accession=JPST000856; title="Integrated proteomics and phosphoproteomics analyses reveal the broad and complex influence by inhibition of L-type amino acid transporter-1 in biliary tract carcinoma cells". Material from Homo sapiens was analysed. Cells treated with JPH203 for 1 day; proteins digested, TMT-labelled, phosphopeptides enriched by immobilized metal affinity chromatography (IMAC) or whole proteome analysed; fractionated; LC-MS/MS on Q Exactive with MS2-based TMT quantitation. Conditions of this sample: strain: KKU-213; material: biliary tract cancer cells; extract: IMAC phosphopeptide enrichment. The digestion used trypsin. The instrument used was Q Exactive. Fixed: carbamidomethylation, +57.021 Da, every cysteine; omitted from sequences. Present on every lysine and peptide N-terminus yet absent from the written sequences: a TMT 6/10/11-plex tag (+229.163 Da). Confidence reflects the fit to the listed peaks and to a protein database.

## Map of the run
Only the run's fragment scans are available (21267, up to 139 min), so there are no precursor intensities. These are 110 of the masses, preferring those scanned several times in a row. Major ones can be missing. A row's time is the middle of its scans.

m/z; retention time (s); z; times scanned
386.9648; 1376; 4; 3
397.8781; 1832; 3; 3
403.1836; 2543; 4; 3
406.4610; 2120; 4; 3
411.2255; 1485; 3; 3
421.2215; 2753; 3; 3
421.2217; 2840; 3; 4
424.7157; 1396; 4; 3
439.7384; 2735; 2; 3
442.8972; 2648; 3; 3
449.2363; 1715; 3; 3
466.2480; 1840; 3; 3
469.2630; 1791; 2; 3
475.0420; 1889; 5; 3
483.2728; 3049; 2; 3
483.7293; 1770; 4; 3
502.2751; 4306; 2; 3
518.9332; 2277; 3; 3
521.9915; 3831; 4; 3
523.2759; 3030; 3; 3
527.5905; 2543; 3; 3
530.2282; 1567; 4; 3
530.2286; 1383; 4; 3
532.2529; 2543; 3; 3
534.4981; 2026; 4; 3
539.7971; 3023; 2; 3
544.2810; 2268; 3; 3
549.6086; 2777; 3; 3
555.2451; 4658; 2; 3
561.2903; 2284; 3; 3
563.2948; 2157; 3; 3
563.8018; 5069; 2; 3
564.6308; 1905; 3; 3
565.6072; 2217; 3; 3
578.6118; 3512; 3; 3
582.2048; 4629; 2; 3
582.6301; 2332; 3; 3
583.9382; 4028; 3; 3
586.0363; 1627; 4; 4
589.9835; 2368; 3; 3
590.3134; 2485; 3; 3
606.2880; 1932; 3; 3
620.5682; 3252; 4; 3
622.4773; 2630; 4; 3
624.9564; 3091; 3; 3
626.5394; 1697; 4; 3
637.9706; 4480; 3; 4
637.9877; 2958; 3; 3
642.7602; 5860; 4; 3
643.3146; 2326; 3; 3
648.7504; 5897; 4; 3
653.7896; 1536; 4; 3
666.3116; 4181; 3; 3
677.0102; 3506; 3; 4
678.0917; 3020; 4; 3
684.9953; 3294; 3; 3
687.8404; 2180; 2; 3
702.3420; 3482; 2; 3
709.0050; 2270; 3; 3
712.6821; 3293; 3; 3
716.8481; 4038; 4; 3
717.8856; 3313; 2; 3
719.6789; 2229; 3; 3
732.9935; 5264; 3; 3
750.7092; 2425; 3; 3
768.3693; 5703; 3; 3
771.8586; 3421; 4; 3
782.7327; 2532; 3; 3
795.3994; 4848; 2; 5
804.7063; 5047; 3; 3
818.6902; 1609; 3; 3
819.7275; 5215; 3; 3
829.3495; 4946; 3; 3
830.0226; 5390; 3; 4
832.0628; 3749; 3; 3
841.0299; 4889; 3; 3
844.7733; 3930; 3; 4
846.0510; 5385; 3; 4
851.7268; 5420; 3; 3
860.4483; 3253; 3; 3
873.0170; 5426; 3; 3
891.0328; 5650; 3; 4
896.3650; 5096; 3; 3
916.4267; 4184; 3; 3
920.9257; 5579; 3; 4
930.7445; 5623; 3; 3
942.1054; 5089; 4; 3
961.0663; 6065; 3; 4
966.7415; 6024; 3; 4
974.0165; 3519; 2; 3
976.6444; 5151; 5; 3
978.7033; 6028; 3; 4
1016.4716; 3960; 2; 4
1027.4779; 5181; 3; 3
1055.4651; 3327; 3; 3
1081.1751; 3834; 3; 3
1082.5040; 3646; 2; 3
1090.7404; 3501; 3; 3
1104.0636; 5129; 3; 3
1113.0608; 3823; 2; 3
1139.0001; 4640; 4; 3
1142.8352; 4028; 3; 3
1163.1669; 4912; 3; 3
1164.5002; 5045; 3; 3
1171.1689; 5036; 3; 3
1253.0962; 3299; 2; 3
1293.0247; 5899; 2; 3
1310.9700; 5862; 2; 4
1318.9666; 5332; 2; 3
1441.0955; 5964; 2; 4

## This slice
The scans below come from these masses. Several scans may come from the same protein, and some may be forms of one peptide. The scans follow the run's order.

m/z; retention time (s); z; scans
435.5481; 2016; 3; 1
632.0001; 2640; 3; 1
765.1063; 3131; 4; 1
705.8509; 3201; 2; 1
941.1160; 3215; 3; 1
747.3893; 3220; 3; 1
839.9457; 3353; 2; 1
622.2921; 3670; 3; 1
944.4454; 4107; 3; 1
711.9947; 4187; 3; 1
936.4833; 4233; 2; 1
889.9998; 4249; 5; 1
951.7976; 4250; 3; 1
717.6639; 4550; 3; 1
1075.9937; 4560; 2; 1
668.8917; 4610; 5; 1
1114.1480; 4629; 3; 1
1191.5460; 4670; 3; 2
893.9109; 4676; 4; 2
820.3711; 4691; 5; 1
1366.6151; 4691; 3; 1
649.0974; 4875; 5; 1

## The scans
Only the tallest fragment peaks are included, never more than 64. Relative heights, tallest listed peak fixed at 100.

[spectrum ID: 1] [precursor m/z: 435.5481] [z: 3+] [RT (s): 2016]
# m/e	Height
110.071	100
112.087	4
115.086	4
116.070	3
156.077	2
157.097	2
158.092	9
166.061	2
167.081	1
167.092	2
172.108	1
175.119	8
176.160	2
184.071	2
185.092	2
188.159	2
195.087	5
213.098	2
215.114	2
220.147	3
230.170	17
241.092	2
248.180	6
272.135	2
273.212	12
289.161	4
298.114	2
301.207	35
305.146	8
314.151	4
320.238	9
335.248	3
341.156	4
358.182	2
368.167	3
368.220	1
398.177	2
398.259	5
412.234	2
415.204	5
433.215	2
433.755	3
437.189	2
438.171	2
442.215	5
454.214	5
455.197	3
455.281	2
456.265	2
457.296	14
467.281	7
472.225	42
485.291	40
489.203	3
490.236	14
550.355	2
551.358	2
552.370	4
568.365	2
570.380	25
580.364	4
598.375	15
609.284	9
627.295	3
Sequence: APSIHGGS(+79.97)GGR, 0.99
Assignments: 175.119 y1 +R, 289.161 y3 +GG, 301.207 b1 +A, 398.259 b2 +P, 485.291 b3 +S, 598.375 b4 +I, 368.220 b5++ +H, 158.092 y1-NH3, 215.114 y2-NH3, 272.135 y3-NH3, 358.182 y4-H3PO4, 415.204 y5-H3PO4, 472.225 y6-H3PO4, 609.284 y7-H3PO4, 305.146 y7-H3PO4++, 467.281 b3-H2O, 580.364 b4-H2O, 273.212 a1, 457.296 a3, 570.380 a4, 157.097 internal PS-CO, 167.081 internal PS-H2O, 167.092 internal HG-CO, 185.092 internal PS, 195.087 internal HG, 110.071 H immonium, 112.087 R-NH3 immonium, 230.170 intact tag

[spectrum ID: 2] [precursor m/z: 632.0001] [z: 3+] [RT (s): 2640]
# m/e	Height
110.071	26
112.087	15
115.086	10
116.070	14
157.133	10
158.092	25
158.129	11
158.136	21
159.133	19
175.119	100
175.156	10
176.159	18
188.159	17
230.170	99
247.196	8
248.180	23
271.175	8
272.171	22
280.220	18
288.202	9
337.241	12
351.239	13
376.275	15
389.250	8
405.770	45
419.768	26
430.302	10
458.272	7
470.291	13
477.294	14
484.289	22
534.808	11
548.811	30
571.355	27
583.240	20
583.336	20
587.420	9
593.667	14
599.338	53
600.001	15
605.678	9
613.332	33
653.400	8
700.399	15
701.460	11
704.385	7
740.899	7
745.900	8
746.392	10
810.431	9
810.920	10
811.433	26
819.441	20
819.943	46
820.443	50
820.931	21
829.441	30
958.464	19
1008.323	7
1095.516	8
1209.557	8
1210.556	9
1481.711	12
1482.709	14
Sequence: KNHEEEIS(+79.97)TLR, 0.99
Assignments: 175.119 y1 +R, 288.202 y2 +L, 389.250 y3 +T, 351.239 b2++ +KN, 419.768 b3++ +H, 484.289 b4++ +E, 548.811 b5++ +E, 613.332 b6++ +E, 158.092 y1-NH3, 271.175 y2-NH3, 458.272 y4-H3PO4, 571.355 y5-H3PO4, 700.399 y6-H3PO4, 829.441 y7-H3PO4, 704.385 b8-H3PO4++, 599.338 precursor-H3PO4+++, 110.071 H immonium, 112.087 R-NH3 immonium, 230.170 intact tag

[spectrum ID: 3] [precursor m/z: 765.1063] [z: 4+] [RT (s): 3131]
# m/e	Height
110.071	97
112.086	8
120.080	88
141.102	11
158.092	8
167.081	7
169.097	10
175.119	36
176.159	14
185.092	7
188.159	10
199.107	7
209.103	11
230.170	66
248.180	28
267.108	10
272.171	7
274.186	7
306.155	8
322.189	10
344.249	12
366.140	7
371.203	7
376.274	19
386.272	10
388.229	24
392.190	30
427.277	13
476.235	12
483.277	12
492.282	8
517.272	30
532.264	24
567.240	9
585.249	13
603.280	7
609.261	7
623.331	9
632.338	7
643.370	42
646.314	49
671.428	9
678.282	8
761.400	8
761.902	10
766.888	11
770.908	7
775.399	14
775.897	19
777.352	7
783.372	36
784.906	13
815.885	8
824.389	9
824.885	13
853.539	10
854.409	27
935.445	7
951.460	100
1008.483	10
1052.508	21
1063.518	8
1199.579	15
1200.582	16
Sequence: RTSS(+79.97)PRS(+79.97)PPSSSEIFTPAHEENVR, 0.75; alternatively RT(+79.97)SSPRS(+79.97)PPSSSEIFTPAHEENVR, 0.05; alternatively RTS(+79.97)SPRS(+79.97)PPSSSEIFTPAHEENVR, 0.05
Assignments, assuming the first: 175.119 y1 +R, 274.186 y2 +V, 388.229 y3 +N, 517.272 y4 +E, 646.314 y5 +E, 783.372 y6 +H, 392.190 y6++, 854.409 y7 +A, 951.460 y8 +P, 476.235 y8++, 1052.508 y9 +T, 1199.579 y10 +F, 386.272 b1 +R, 158.092 y1-NH3, 371.203 y3-NH3, 643.370 b4-H3PO4, 322.189 b4-H3PO4++, 1063.518 b7-H3PO4, 532.264 b7-H3PO4++, 824.389 b13-H3PO4++, 141.102 internal PA-CO, 167.081 internal PS-H2O, 169.097 internal PA, 185.092 internal PS, 199.107 internal TP, 209.103 internal AH, 267.108 internal HE, 306.155 internal PAH, 585.249 internal PPSSSE, 678.282 internal PAHEEN, 110.071 H immonium, 112.086 R-NH3 immonium, 120.080 F immonium, 230.170 intact tag, 824.885 b13-H3PO4++ M+1, 1200.582 y10 M+1

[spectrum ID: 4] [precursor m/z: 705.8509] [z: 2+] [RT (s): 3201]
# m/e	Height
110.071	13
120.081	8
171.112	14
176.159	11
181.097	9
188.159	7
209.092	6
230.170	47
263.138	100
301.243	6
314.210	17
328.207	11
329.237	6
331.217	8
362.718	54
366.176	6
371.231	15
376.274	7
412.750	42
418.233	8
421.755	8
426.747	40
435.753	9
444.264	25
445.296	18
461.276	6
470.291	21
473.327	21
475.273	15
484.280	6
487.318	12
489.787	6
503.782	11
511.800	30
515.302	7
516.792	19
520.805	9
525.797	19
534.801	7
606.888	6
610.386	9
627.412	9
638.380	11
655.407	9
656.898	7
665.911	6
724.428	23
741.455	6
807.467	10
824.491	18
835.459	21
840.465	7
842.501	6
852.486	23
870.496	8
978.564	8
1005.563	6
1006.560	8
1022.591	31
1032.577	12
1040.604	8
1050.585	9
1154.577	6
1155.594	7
Sequence: TRPAS(+79.97)QPTPF, 0.70; alternatively TRPASQPT(+79.97)PF, 0.30
Assignments, assuming the first: 263.138 y2 +PF, 331.217 b1 +T, 487.318 b2 +R, 655.407 b4 +PA, 470.291 b2-NH3, 638.380 b4-NH3, 724.428 b5-H3PO4, 362.718 b5-H3PO4++, 852.486 b6-H3PO4, 426.747 b6-H3PO4++, 475.273 b7-H3PO4++, 1050.585 b8-H3PO4, 525.797 b8-H3PO4++, 627.412 a4, 120.081 F immonium, 230.170 intact tag

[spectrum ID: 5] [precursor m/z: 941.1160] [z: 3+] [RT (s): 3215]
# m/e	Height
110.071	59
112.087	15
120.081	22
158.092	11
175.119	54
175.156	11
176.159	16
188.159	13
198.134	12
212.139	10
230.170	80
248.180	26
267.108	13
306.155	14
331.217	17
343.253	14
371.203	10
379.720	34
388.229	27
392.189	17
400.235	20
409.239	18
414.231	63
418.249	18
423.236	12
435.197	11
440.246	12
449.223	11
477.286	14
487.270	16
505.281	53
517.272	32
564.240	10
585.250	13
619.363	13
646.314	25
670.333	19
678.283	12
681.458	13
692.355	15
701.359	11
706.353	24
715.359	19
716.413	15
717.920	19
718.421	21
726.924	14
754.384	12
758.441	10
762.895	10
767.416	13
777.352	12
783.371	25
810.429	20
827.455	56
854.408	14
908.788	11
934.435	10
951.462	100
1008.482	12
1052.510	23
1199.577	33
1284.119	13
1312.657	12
Sequence: TSSPRS(+79.97)PPSSSEIFTPAHEENVR, 0.85
Assignments: 175.119 y1 +R, 388.229 y3 +NV, 517.272 y4 +E, 646.314 y5 +E, 783.371 y6 +H, 392.189 y6++, 854.408 y7 +A, 951.462 y8 +P, 1052.510 y9 +T, 1199.577 y10 +F, 1312.657 y11 +I, 331.217 b1 +T, 418.249 b2 +S, 505.281 b3 +S, 758.441 b5 +PR, 379.720 b5++, 158.092 y1-NH3, 371.203 y3-NH3, 934.435 y8-NH3, 400.235 b2-H2O, 487.270 b3-H2O, 827.455 b6-H3PO4, 414.231 b6-H3PO4++, 706.353 b12-H3PO4++, 762.895 b13-H3PO4++, 477.286 a3, 267.108 internal HE, 306.155 internal PAH, 435.197 internal PAHE, 564.240 internal PAHEE, 585.250 internal PPSSSE, 678.283 internal PAHEEN, 110.071 H immonium, 112.087 R-NH3 immonium, 120.081 F immonium, 230.170 intact tag

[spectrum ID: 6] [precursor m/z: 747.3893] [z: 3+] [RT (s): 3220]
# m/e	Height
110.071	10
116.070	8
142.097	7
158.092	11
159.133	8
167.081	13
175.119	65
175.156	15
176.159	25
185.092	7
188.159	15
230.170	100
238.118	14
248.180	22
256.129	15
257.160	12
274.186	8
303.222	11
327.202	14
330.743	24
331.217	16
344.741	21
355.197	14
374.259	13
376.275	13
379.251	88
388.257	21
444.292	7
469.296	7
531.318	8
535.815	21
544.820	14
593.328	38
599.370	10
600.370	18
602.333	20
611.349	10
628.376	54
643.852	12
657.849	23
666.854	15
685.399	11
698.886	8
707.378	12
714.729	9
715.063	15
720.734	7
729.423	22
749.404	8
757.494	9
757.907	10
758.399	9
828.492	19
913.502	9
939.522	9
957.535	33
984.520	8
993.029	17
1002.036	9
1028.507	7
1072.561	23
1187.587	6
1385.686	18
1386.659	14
Sequence: TKS(+79.97)PTDDEVTPSAVVR, 0.99
Assignments: 175.119 y1 +R, 274.186 y2 +V, 444.292 y4 +AV, 531.318 y5 +S, 628.376 y6 +P, 729.423 y7 +T, 828.492 y8 +V, 957.535 y9 +E, 1072.561 y10 +D, 1187.587 y11 +D, 1385.686 y13 +PT, 331.217 b1 +T, 344.741 b2++ +K, 158.092 y1-NH3, 257.160 y2-NH3, 611.349 y6-NH3, 939.522 y9-H2O, 757.494 b3-H3PO4, 379.251 b3-H3PO4++, 535.815 b6-H3PO4++, 593.328 b7-H3PO4++, 657.849 b8-H3PO4++, 707.378 b9-H3PO4++, 757.907 b10-H3PO4++, 303.222 a1, 714.729 precursor-H3PO4+++, 167.081 internal PS-H2O, 185.092 internal PS, 238.118 internal PSA-H2O, 256.129 internal PSA, 355.197 internal PSAV, 230.170 intact tag, 715.063 precursor-H3PO4+++ M+1

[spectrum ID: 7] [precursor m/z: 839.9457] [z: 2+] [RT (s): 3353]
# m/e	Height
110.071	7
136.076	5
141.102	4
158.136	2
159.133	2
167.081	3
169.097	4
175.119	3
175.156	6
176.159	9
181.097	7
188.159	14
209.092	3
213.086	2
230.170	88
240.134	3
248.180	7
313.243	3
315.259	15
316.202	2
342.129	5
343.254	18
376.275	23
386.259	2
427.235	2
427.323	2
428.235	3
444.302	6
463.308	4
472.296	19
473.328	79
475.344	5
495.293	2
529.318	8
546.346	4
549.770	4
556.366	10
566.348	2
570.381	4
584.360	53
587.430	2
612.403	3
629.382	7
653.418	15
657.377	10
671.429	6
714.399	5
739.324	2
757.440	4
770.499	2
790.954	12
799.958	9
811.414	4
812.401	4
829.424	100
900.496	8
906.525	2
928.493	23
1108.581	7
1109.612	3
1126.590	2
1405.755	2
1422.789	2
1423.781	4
Sequence: LEGQGDVPT(+79.97)PK, 0.99
Assignments: 376.275 y1 +K, 473.328 y2 +P, 343.254 b1 +L, 472.296 b2 +E, 529.318 b3 +G, 657.377 b4 +Q, 714.399 b5 +G, 829.424 b6 +D, 928.493 b7 +V, 556.366 y3-H3PO4, 653.418 y4-H3PO4, 1109.612 y9-H3PO4, 811.414 b6-H2O, 812.401 b6-NH3, 1108.581 b9-H3PO4, 315.259 a1, 444.302 a2, 629.382 a4, 900.496 a7, 790.954 precursor-H3PO4++, 230.170 intact tag

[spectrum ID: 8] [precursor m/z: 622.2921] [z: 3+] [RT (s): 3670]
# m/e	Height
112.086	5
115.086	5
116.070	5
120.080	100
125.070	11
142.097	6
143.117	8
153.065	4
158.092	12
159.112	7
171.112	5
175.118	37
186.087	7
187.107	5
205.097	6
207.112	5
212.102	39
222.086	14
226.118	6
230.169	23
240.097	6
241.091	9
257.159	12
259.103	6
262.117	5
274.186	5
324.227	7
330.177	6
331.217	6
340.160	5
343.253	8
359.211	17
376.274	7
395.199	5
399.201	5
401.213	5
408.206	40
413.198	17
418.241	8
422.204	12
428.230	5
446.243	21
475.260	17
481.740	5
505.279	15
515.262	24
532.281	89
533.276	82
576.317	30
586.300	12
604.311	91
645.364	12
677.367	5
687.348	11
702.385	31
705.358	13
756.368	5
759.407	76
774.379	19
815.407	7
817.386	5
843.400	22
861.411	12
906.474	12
Sequence: Q(+0.98)S(+79.97)SATSSFGGLGGGSVR, 0.90
Assignments: 175.118 y1 +R, 274.186 y2 +V, 418.241 y4 +GS, 475.260 y5 +G, 532.281 y6 +G, 645.364 y7 +L, 702.385 y8 +G, 759.407 y9 +G, 906.474 y10 +F, 359.211 b1 +Q(+0.98), 158.092 y1-NH3, 257.159 y2-NH3, 401.213 y4-NH3, 428.230 b2-H3PO4, 515.262 b3-H3PO4, 586.300 b4-H3PO4, 687.348 b5-H3PO4, 774.379 b6-H3PO4, 861.411 b7-H3PO4, 331.217 a1, 143.117 internal GL-CO, 159.112 internal SV-CO, 171.112 internal GL, 187.107 internal SV, 205.097 internal FG, 259.103 internal GGGS, 262.117 internal FGG, 112.086 R-NH3 immonium, 120.080 F immonium, 230.169 intact tag

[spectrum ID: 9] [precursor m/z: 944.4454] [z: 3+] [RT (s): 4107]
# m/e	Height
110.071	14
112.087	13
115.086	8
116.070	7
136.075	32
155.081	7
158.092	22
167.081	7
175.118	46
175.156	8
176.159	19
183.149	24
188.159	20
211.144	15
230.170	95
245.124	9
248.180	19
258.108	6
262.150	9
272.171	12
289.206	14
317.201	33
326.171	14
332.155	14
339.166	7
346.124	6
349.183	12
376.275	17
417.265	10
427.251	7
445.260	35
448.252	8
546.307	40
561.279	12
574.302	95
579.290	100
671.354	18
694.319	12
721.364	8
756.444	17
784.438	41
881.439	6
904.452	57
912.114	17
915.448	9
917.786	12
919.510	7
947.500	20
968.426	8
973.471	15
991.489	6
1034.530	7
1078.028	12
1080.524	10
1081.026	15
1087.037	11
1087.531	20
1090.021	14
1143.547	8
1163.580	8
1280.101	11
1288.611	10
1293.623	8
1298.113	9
Sequence: SQEPIYSEEASGPRS(+79.97)PLDMVSSR, 0.70; alternatively SQEPIYSEEAS(+79.97)GPRSPLDMVSSR, 0.25
Assignments, assuming the first: 175.118 y1 +R, 262.150 y2 +S, 349.183 y3 +S, 448.252 y4 +V, 579.290 y5 +M, 694.319 y6 +D, 904.452 y8 +PL, 317.201 b1 +S, 445.260 b2 +Q, 574.302 b3 +E, 671.354 b4 +P, 784.438 b5 +I, 947.500 b6 +Y, 1034.530 b7 +S, 1163.580 b8 +E, 158.092 y1-NH3, 245.124 y2-NH3, 332.155 y3-NH3, 561.279 y5-H2O, 973.471 y9-H3PO4, 721.364 y14-H3PO4++, 1080.524 y20-H3PO4++, 427.251 b2-H2O, 915.448 b15-H3PO4++, 1078.028 b18-H3PO4++, 1143.547 b19-H3PO4++, 1280.101 b22-H3PO4++, 289.206 a1, 417.265 a2, 546.307 a3, 756.444 a5, 919.510 a6, 155.081 internal GP, 183.149 internal PI-CO, 211.144 internal PI, 258.108 internal QE, 326.171 internal PLD, 346.124 internal SEE, 112.087 R-NH3 immonium, 136.075 Y immonium, 230.170 intact tag, 1081.026 y20-H3PO4++ M+1

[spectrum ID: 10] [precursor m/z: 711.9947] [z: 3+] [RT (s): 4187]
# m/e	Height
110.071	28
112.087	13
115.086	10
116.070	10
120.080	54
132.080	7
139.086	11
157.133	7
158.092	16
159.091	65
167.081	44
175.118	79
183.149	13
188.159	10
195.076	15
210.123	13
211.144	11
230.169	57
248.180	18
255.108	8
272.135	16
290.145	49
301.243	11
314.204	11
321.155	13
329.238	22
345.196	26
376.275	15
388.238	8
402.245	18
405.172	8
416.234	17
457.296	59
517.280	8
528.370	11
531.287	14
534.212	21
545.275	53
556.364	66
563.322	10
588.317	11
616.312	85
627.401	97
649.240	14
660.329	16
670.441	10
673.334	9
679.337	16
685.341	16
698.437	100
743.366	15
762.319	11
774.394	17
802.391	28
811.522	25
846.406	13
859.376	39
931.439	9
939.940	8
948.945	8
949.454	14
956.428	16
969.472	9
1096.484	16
Sequence: DAEAWFTSRT(+79.97)EELNR, 0.80; alternatively DAEAWFTS(+79.97)RTEELNR, 0.05
Assignments, assuming the first: 175.118 y1 +R, 402.245 y3 +LN, 531.287 y4 +E, 660.329 y5 +E, 345.196 b1 +D, 416.234 b2 +A, 545.275 b3 +E, 616.312 b4 +A, 802.391 b5 +W, 949.454 b6 +F, 158.092 y1-NH3, 272.135 y2-NH3, 743.366 y6-H3PO4, 846.406 y14-H3PO4++, 388.238 a2, 517.280 a3, 588.317 a4, 774.394 a5, 679.337 precursor-H3PO4+++, 112.087 R-NH3 immonium, 120.080 F immonium, 159.091 W immonium, 230.169 intact tag

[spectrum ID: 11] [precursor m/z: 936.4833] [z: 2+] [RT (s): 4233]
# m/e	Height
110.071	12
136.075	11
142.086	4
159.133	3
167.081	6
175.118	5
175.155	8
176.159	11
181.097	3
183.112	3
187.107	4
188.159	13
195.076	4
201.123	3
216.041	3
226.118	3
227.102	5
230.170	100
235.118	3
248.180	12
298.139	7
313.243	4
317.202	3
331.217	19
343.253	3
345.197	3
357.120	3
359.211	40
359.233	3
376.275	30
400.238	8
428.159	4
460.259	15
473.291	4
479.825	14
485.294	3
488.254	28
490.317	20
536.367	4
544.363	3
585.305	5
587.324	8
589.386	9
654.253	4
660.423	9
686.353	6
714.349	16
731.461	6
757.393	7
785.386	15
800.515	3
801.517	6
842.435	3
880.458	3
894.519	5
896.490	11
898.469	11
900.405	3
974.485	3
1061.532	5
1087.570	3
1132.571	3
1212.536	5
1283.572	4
Sequence: EEPEALY(+79.97)AAVNK, 0.99
Assignments: 376.275 y1 +K, 490.317 y2 +N, 589.386 y3 +V, 660.423 y4 +A, 731.461 y5 +A, 974.485 y6 +Y(+79.97), 1087.570 y7 +L, 359.211 b1 +E, 488.254 b2 +E, 585.305 b3 +P, 714.349 b4 +E, 785.386 b5 +A, 898.469 b6 +L, 1212.536 b8 +Y(+79.97)A, 1283.572 b9 +A, 473.291 y2-NH3, 880.458 b6-H2O, 331.217 a1, 460.259 a2, 686.353 a4, 757.393 a5, 227.102 internal EP, 298.139 internal PEA, 357.120 internal LY(+79.97), 428.159 internal ALY(+79.97), 654.253 internal PEALY(+79.97), 136.075 Y immonium, 216.041 Y(ph) immonium, 230.170 intact tag

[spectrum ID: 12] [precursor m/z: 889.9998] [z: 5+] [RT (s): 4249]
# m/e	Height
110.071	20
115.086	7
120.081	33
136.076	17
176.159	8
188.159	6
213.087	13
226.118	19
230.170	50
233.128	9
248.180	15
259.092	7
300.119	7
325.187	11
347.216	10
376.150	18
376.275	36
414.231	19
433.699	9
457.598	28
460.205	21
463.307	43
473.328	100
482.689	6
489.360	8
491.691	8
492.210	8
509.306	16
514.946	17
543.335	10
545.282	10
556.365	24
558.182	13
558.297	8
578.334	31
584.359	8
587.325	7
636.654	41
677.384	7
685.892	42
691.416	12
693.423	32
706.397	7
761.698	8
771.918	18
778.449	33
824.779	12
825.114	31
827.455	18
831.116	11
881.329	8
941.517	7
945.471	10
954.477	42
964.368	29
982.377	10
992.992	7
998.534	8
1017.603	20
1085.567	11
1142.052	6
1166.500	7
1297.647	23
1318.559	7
Sequence: TRQPDAKDGDSYDPYDFS(+79.97)DTEEEMPQVHT(+79.97)PK, 0.45; alternatively TRQPDAKDGDSYDPYDFSDT(+79.97)EEEMPQVHT(+79.97)PK, 0.40
Assignments, assuming the first: 376.275 y1 +K, 473.328 y2 +P, 558.297 y7++, 827.455 b5, 414.231 b5++, 685.892 b8++ +AKD, 457.598 b8+++, 771.918 b10++ +GD, 514.946 b10+++, 954.477 b13++ +SYD, 636.654 b13+++, 1142.052 b16++ +PYD, 761.698 b16+++, 556.365 y3-H3PO4, 693.423 y4-H3PO4, 347.216 y4-H3PO4++, 1017.603 y7-H3PO4, 509.306 y7-H3PO4++, 677.384 b8-NH3++, 945.471 b13-H2O++, 213.087 internal PD, 226.118 internal QP, 259.092 internal EE, 325.187 internal PQV, 376.150 internal YDP, 110.071 H immonium, 120.081 F immonium, 136.076 Y immonium, 230.170 intact tag

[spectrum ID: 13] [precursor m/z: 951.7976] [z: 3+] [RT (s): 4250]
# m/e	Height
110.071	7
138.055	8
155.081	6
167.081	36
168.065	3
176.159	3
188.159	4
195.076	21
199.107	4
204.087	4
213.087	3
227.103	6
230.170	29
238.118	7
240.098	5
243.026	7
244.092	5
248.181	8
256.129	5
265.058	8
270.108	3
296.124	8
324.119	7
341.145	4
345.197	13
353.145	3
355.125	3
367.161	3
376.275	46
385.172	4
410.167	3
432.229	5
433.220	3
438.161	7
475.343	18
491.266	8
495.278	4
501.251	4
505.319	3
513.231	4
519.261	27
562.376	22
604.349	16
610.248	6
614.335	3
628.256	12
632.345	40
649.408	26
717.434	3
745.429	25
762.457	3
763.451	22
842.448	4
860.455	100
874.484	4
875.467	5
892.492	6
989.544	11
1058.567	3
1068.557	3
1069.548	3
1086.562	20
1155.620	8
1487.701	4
Sequence: DSSIIDPGTEQDLPS(+79.97)PENSSVK, 0.99
Assignments: 376.275 y1 +K, 475.343 y2 +V, 562.376 y3 +S, 649.408 y4 +S, 763.451 y5 +N, 892.492 y6 +E, 989.544 y7 +P, 495.278 y7++, 345.197 b1 +D, 432.229 b2 +S, 519.261 b3 +S, 632.345 b4 +I, 745.429 b5 +I, 860.455 b6 +D, 1487.701 b12, 874.484 y6-H2O, 875.467 y6-NH3, 1058.567 y8-H3PO4, 1155.620 y9-H3PO4, 501.251 b3-H2O, 614.335 b4-H2O, 842.448 b6-H2O, 491.266 a3, 604.349 a4, 717.434 a5, 155.081 internal PG, 199.107 internal PE-CO, 213.087 internal DP, 227.103 internal PE, 238.118 internal PGT-H2O, 244.092 internal QD, 256.129 internal PGT, 265.058 internal PS(+79.97), 270.108 internal DPG, 341.145 internal PEN, 385.172 internal PGTE, 513.231 internal PGTEQ, 628.256 internal PGTEQD, 230.170 intact tag

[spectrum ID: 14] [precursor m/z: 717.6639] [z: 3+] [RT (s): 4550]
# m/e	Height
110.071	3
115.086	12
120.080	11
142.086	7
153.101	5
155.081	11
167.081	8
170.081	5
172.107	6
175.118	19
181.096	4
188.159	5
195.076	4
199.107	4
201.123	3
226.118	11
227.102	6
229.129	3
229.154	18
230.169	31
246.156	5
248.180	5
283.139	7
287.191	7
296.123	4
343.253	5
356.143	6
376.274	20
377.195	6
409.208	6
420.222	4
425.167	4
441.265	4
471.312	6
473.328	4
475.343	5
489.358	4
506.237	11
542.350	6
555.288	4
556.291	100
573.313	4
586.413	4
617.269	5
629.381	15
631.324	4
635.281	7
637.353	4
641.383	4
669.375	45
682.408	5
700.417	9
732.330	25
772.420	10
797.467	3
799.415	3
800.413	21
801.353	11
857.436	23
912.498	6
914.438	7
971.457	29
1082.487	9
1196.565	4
Sequence: GPGDLMGPQGLS(+79.97)PEEMAR, 0.99
Assignments: 175.118 y1 +R, 246.156 y2 +A, 377.195 y3 +M, 506.237 y4 +E, 635.281 y5 +E, 732.330 y6 +P, 287.191 b1 +G, 441.265 b3 +PG, 556.291 b4 +D, 669.375 b5 +L, 800.413 b6 +M, 857.436 b7 +G, 229.129 y2-NH3, 617.269 y5-H2O, 801.353 y7-H3PO4, 914.438 y8-H3PO4, 971.457 y9-H3PO4, 1196.565 y11-H3PO4, 641.383 a5, 772.420 a6, 155.081 internal PG, 199.107 internal PE-CO, 226.118 internal PQ, 227.102 internal PE, 283.139 internal GPQ, 356.143 internal PEE, 230.169 intact tag

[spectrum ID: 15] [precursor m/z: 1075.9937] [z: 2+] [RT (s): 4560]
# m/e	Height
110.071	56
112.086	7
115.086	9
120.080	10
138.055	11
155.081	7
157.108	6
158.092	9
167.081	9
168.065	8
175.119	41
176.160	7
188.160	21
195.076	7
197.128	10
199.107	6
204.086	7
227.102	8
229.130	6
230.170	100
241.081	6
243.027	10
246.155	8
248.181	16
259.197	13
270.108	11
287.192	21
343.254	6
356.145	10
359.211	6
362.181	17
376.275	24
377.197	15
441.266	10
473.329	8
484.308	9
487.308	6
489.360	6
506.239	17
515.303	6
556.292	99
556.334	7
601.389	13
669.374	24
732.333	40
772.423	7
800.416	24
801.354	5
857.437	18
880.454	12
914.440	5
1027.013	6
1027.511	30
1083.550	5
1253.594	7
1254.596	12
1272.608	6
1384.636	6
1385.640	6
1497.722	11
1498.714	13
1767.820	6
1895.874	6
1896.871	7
Same neutral mass as scan 14, at another charge and at about the same time. The peaks in common include scan 14's b5, b6, b7, y1, y2, y3, y4 and y6.
Sequence: GPGDLMGPQGLS(+79.97)PEEMAR, 0.99
Assignments: 175.119 y1 +R, 246.155 y2 +A, 377.197 y3 +M, 506.239 y4 +E, 732.333 y6 +PE, 287.192 b1 +G, 441.266 b3 +PG, 556.292 b4 +D, 669.374 b5 +L, 800.416 b6 +M, 857.437 b7 +G, 157.108 y1-H2O, 158.092 y1-NH3, 229.130 y2-NH3, 801.354 y7-H3PO4, 914.440 y8-H3PO4, 1253.594 y12-H3PO4, 1384.636 y13-H3PO4, 1497.722 y14-H3PO4, 259.197 a1, 772.423 a6, 1027.013 precursor-H3PO4++, 155.081 internal PG, 199.107 internal PE-CO, 227.102 internal PE, 270.108 internal PGD, 356.145 internal PEE, 112.086 R-NH3 immonium, 230.170 intact tag, 1385.640 y13-H3PO4 M+1, 1498.714 y14-H3PO4 M+1

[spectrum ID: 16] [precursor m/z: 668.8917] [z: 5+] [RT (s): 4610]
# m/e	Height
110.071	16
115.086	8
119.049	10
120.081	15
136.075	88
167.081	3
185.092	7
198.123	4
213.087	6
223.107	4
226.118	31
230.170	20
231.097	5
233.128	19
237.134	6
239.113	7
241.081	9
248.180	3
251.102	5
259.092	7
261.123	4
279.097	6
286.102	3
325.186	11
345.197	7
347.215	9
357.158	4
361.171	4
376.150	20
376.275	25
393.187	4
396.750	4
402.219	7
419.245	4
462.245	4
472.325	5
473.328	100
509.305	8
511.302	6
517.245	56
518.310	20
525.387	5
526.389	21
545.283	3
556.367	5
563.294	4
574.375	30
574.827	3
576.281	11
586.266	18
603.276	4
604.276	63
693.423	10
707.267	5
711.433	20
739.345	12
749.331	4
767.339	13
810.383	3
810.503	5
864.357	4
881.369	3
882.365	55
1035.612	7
Sequence: DGDSYDPYDFS(+79.97)DTEEEMPQVHTPK, 0.55; alternatively DGDSYDPYDFSDT(+79.97)EEEMPQVHTPK, 0.30; alternatively DGDSYDPY(+79.97)DFSDTEEEMPQVHTPK, 0.15
Assignments, assuming the first: 376.275 y1 +K, 473.328 y2 +P, 574.375 y3 +T, 711.433 y4 +H, 810.503 y5 +V, 1035.612 y7 +PQ, 518.310 y7++, 345.197 b1 +D, 402.219 b2 +G, 517.245 b3 +D, 604.276 b4 +S, 767.339 b5 +Y, 882.365 b6 +D, 556.367 y3-H2O, 693.423 y4-H2O, 347.215 y4-H2O++, 396.750 y5-H2O++, 509.305 y7-H2O++, 574.827 y8-H2O++, 586.266 b4-H2O, 749.331 b5-H2O, 864.357 b6-H2O, 576.281 a4, 739.345 a5, 185.092 internal DP-CO, 198.123 internal PQ-CO, 213.087 internal DP, 223.107 internal SY-CO, 226.118 internal PQ, 231.097 internal TE, 233.128 internal PY-CO, 237.134 internal VH, 239.113 internal HT, 241.081 internal EE-H2O, 251.102 internal SY, 259.092 internal EE, 261.123 internal PY, 279.097 internal YD, 325.186 internal PQV, 357.158 internal MPQ, 376.150 internal YDP, 462.245 internal PQVH, 563.294 internal PQVHT, 110.071 H immonium, 120.081 F immonium, 136.075 Y immonium, 230.170 intact tag

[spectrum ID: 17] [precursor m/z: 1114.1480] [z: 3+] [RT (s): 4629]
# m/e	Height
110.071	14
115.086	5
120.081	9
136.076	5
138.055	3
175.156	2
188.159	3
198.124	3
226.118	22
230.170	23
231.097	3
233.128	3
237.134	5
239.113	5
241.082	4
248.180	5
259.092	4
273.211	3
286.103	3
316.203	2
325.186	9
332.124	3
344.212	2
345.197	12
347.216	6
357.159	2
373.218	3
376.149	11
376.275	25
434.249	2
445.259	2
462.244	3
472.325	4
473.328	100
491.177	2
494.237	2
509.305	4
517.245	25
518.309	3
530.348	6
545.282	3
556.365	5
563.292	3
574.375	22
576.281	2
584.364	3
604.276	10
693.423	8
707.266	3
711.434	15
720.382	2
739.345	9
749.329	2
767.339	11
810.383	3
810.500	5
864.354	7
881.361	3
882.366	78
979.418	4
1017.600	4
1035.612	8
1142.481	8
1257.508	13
Sequence: DGDSYDPYDFS(+79.97)DTEEEMPQVHTPK, 0.55; alternatively DGDSYDPYDFSDT(+79.97)EEEMPQVHTPK, 0.45
Assignments, assuming the first: 376.275 y1 +K, 473.328 y2 +P, 574.375 y3 +T, 711.434 y4 +H, 810.500 y5 +V, 1035.612 y7 +PQ, 518.309 y7++, 345.197 b1 +D, 517.245 b3 +GD, 604.276 b4 +S, 767.339 b5 +Y, 882.366 b6 +D, 979.418 b7 +P, 1142.481 b8 +Y, 1257.508 b9 +D, 556.365 y3-H2O, 693.423 y4-H2O, 347.216 y4-H2O++, 1017.600 y7-H2O, 509.305 y7-H2O++, 749.329 b5-H2O, 864.354 b6-H2O, 576.281 a4, 739.345 a5, 198.124 internal PQ-CO, 226.118 internal PQ, 231.097 internal TE, 237.134 internal VH, 239.113 internal HT, 241.082 internal EE-H2O, 259.092 internal EE, 325.186 internal PQV, 357.159 internal MPQ, 376.149 internal YDP, 462.244 internal PQVH, 491.177 internal DPYD, 563.292 internal PQVHT, 110.071 H immonium, 120.081 F immonium, 136.076 Y immonium, 230.170 intact tag

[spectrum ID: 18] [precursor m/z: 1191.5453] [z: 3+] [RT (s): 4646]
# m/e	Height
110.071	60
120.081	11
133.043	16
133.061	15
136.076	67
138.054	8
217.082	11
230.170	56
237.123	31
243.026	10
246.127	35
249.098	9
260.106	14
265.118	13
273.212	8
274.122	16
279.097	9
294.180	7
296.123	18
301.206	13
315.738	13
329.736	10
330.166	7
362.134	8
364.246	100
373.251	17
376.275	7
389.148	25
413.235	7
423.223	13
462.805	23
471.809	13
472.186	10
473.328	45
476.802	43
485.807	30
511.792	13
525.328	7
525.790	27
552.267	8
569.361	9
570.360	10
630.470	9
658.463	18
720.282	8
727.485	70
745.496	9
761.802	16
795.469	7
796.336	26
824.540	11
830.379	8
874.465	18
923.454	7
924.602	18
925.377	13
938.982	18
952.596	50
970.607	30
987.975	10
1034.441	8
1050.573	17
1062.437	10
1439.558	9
Sequence: AKS(+79.97)PQPPVEEEDEHFDDTVVCLDTYN, 0.90
Assignments: 133.061 y1 +N, 296.123 y2 +Y, 301.206 b1 +A, 658.463 b2 +K, 329.736 b2++, 413.235 b3++ +S(+79.97), 1050.573 b5 +PQ, 525.790 b5++, 923.454 b12++, 987.975 b13++ +E, 279.097 y2-NH3, 727.485 b3-H3PO4, 364.246 b3-H3PO4++, 824.540 b4-H3PO4, 952.596 b5-H3PO4, 476.802 b5-H3PO4++, 525.328 b6-H3PO4++, 874.465 b12-H3PO4++, 938.982 b13-H3PO4++, 273.212 a1, 630.470 a2, 217.082 internal DT, 237.123 internal TY-CO, 246.127 internal CL-CO, 260.106 internal VC, 265.118 internal TY, 274.122 internal CL, 294.180 internal PPV, 330.166 internal LDT, 389.148 internal CLD, 423.223 internal PPVE, 552.267 internal PPVEE, 110.071 H immonium, 120.081 F immonium, 133.043 C(cam) immonium, 136.076 Y immonium, 230.170 intact tag

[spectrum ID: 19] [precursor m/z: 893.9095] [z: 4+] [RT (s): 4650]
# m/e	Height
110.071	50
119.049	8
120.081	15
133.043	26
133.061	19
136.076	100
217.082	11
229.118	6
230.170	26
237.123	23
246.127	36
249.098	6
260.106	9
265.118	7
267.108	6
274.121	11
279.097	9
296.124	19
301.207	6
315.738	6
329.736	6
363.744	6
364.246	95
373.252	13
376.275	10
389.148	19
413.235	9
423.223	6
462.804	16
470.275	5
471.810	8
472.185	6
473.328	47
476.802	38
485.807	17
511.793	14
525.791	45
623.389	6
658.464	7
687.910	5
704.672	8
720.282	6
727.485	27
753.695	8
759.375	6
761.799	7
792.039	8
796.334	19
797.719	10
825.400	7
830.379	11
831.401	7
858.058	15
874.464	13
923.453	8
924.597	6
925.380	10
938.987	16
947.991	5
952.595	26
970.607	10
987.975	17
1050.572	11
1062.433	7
The same neutral mass as scan 18, at another charge and at about the same time. Recurring here: that scan's b2++, b3++, b5, b5++, b12++, b13++, y1 and y2.
Sequence: AKS(+79.97)PQPPVEEEDEHFDDTVVCLDTYN, 0.99
Assignments: 133.061 y1 +N, 296.124 y2 +Y, 301.207 b1 +A, 658.464 b2 +K, 329.736 b2++, 413.235 b3++ +S(+79.97), 1050.572 b5 +PQ, 525.791 b5++, 923.453 b12++, 987.975 b13++ +E, 704.672 b14+++ +H, 753.695 b15+++ +F, 792.039 b16+++ +D, 830.379 b17+++ +D, 279.097 y2-NH3, 727.485 b3-H3PO4, 364.246 b3-H3PO4++, 952.595 b5-H3PO4, 476.802 b5-H3PO4++, 623.389 b8-H3PO4++, 687.910 b9-H3PO4++, 874.464 b12-H3PO4++, 938.987 b13-H3PO4++, 217.082 internal DT, 229.118 internal VE, 237.123 internal TY-CO, 246.127 internal CL-CO, 249.098 internal EH-H2O, 260.106 internal VC, 265.118 internal TY, 267.108 internal EH, 274.121 internal CL, 389.148 internal CLD, 423.223 internal PPVE, 110.071 H immonium, 120.081 F immonium, 133.043 C(cam) immonium, 136.076 Y immonium, 230.170 intact tag

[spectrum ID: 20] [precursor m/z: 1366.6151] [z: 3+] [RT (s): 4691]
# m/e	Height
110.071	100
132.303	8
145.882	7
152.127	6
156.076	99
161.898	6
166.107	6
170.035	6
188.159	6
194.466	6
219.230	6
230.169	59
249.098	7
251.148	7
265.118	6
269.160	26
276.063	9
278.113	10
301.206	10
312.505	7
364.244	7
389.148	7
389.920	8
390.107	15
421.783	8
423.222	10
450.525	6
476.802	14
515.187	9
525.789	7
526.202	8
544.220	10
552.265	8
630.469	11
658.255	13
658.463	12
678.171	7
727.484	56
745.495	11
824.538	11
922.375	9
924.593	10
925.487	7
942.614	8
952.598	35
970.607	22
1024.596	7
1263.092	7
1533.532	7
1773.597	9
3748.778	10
Against scan 18, the neutral mass is about 525.21 Da heavier. Shared peaks include scan 18's b1, b2 and b5++. Moved by the same mass: scan 18's y1 to 658.255 (y5 here).
Sequence: AKS(+79.97)PQPPVEEEDEHFDDTVVCLDTYNCDLH, 0.90
Assignments: 156.076 y1 +H, 269.160 y2 +L, 544.220 y4 +CD, 658.255 y5 +N, 922.375 y7 +TY, 301.206 b1 +A, 658.463 b2 +K, 525.789 b5++ +S(+79.97)PQ, 251.148 y2-H2O, 526.202 y4-H2O, 727.484 b3-H3PO4, 364.244 b3-H3PO4++, 824.538 b4-H3PO4, 952.598 b5-H3PO4, 476.802 b5-H3PO4++, 630.469 a2, 265.118 internal TY, 276.063 internal CD, 278.113 internal YN, 389.148 internal CLD, 390.107 internal NCD, 423.222 internal PPVE, 515.187 internal HFDD, 552.265 internal PPVEE, 110.071 H immonium, 230.169 intact tag

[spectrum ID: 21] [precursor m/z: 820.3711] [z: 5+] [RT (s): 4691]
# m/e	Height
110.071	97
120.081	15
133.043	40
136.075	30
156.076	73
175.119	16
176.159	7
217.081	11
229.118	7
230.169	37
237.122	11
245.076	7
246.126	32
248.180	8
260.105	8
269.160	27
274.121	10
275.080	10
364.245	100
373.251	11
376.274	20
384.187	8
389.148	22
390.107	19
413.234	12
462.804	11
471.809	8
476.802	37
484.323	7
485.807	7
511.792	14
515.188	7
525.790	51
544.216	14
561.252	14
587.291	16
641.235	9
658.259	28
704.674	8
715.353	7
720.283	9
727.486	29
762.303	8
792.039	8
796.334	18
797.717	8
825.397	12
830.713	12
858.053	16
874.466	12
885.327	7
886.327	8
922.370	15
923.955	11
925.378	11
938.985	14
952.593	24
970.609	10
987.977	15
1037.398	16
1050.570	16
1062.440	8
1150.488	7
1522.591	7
Same neutral mass as scan 20, in a different charge state and at about the same time. Recurring here: that scan's b5++, y1, y2, y4, y5 and y7.
Sequence: AKS(+79.97)PQPPVEEEDEHFDDTVVCLDTYNCDLH, 0.90
Assignments: 156.076 y1 +H, 269.160 y2 +L, 384.187 y3 +D, 544.216 y4 +C, 658.259 y5 +N, 922.370 y7 +TY, 1037.398 y8 +D, 1150.488 y9 +L, 1062.440 y17++, 413.234 b3++ +AKS(+79.97), 1050.570 b5 +PQ, 525.790 b5++, 987.977 b13++, 704.674 b14+++ +H, 792.039 b16+++ +FD, 641.235 y5-NH3, 727.486 b3-H3PO4, 364.245 b3-H3PO4++, 952.593 b5-H3PO4, 476.802 b5-H3PO4++, 874.466 b12-H3PO4++, 938.985 b13-H3PO4++, 217.081 internal DT, 229.118 internal VE, 245.076 internal ED, 246.126 internal CL-CO, 260.105 internal VC, 274.121 internal CL, 275.080 internal NC, 389.148 internal CLD, 390.107 internal NCD, 515.188 internal HFDD, 110.071 H immonium, 120.081 F immonium, 133.043 C(cam) immonium, 136.075 Y immonium, 230.169 intact tag

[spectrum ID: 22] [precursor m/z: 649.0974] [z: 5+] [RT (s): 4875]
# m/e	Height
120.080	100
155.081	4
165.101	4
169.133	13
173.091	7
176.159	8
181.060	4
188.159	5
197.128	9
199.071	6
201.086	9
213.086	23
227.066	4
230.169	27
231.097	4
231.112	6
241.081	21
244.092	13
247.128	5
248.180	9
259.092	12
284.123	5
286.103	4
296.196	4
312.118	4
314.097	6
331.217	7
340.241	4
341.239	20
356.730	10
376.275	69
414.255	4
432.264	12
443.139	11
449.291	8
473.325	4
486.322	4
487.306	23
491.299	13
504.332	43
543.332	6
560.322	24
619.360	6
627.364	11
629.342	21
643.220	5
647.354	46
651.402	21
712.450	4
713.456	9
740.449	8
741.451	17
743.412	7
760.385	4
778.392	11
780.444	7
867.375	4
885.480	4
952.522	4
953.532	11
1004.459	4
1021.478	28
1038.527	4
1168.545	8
Sequence: TTQSMQDFPVVDS(+79.97)EEEAEEEFQK, 0.99
Assignments: 376.275 y1 +K, 504.332 y2 +Q, 651.402 y3 +F, 780.444 y4 +E, 1038.527 y6 +EE, 331.217 b1 +T, 432.264 b2 +T, 560.322 b3 +Q, 647.354 b4 +S, 778.392 b5 +M, 1021.478 b7 +QD, 1168.545 b8 +F, 486.322 y2-H2O, 487.306 y2-NH3, 414.255 b2-H2O, 629.342 b4-H2O, 760.385 b5-H2O, 1004.459 b7-NH3, 619.360 a4, 169.133 internal PV-CO, 173.091 internal EA-CO, 197.128 internal PV, 201.086 internal EA, 231.097 internal EE-CO, 241.081 internal EE-H2O, 244.092 internal QD, 259.092 internal EE, 296.196 internal PVV, 120.080 F immonium, 230.169 intact tag

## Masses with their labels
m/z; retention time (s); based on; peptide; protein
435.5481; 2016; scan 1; APSIHGGS(+79.97)GGR; KRT19 (or a close relative)
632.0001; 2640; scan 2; KNHEEEIS(+79.97)TLR; KRT19 (or a close relative)
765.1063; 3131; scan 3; RTSS(+79.97)PRS(+79.97)PPSSSEIFTPAHEENVR (site uncertain); MCRIP1
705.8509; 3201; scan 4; TRPAS(+79.97)QPTPF (site uncertain); CAMSAP1
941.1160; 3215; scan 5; TSSPRS(+79.97)PPSSSEIFTPAHEENVR; MCRIP1
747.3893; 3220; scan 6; TKS(+79.97)PTDDEVTPSAVVR; PLEKHA6
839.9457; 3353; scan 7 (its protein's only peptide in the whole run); LEGQGDVPT(+79.97)PK; SUGT1 (rests on one peptide)
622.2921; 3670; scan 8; Q(+0.98)S(+79.97)SATSSFGGLGGGSVR; KRT19 (or a close relative)
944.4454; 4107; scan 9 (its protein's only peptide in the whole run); SQEPIYSEEASGPRS(+79.97)PLDMVSSR (site uncertain); SZT2 (rests on one peptide)
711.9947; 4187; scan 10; DAEAWFTSRT(+79.97)EELNR (site uncertain); KRT19 (or a close relative)
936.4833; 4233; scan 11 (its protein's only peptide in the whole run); EEPEALY(+79.97)AAVNK; ITSN2 (rests on one peptide)
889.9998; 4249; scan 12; TRQPDAKDGDSYDPYDFS(+79.97)DTEEEMPQVHT(+79.97)PK (site uncertain); MCM3
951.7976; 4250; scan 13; DSSIIDPGTEQDLPS(+79.97)PENSSVK; USP34
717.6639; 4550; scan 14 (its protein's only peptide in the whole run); GPGDLMGPQGLS(+79.97)PEEMAR; BCL9L (rests on one peptide)
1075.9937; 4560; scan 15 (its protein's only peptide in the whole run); GPGDLMGPQGLS(+79.97)PEEMAR; BCL9L (rests on one peptide)
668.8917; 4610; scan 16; DGDSYDPYDFS(+79.97)DTEEEMPQVHTPK (site uncertain); MCM3
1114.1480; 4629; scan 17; DGDSYDPYDFS(+79.97)DTEEEMPQVHTPK (site uncertain); MCM3
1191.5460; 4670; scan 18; AKS(+79.97)PQPPVEEEDEHFDDTVVCLDTYN; HNRNPU
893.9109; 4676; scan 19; AKS(+79.97)PQPPVEEEDEHFDDTVVCLDTYN; HNRNPU
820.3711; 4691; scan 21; AKS(+79.97)PQPPVEEEDEHFDDTVVCLDTYNCDLH; HNRNPU
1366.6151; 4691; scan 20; AKS(+79.97)PQPPVEEEDEHFDDTVVCLDTYNCDLH; HNRNPU
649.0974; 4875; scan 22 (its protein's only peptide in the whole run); TTQSMQDFPVVDS(+79.97)EEEAEEEFQK; TFIP11 (rests on one peptide)

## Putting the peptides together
- Scans 1, 2, 8 and 10: 4 peptides of Keratin, type I cytoskeletal 19 (KRT19, P08727). These scans cover residues 8-24, 33-43, 216-226 and 266-280 of its 400 residues.
- Scans 3 and 5: 2 peptides of Mapk-regulated corepressor-interacting protein 1 (MCRIP1, C9JLW8). These scans cover residues 15-38 of its 97 residues.
- Scans 12, 16 and 17: 2 peptides of DNA replication licensing factor MCM3 (MCM3, P25205). These scans cover residues 694-724 of its 808 residues.
- Scans 18, 19, 20 and 21: 2 peptides of Heterogeneous nuclear ribonucleoprotein U (HNRNPU, Q00839). These scans cover residues 269-298 of its 825 residues.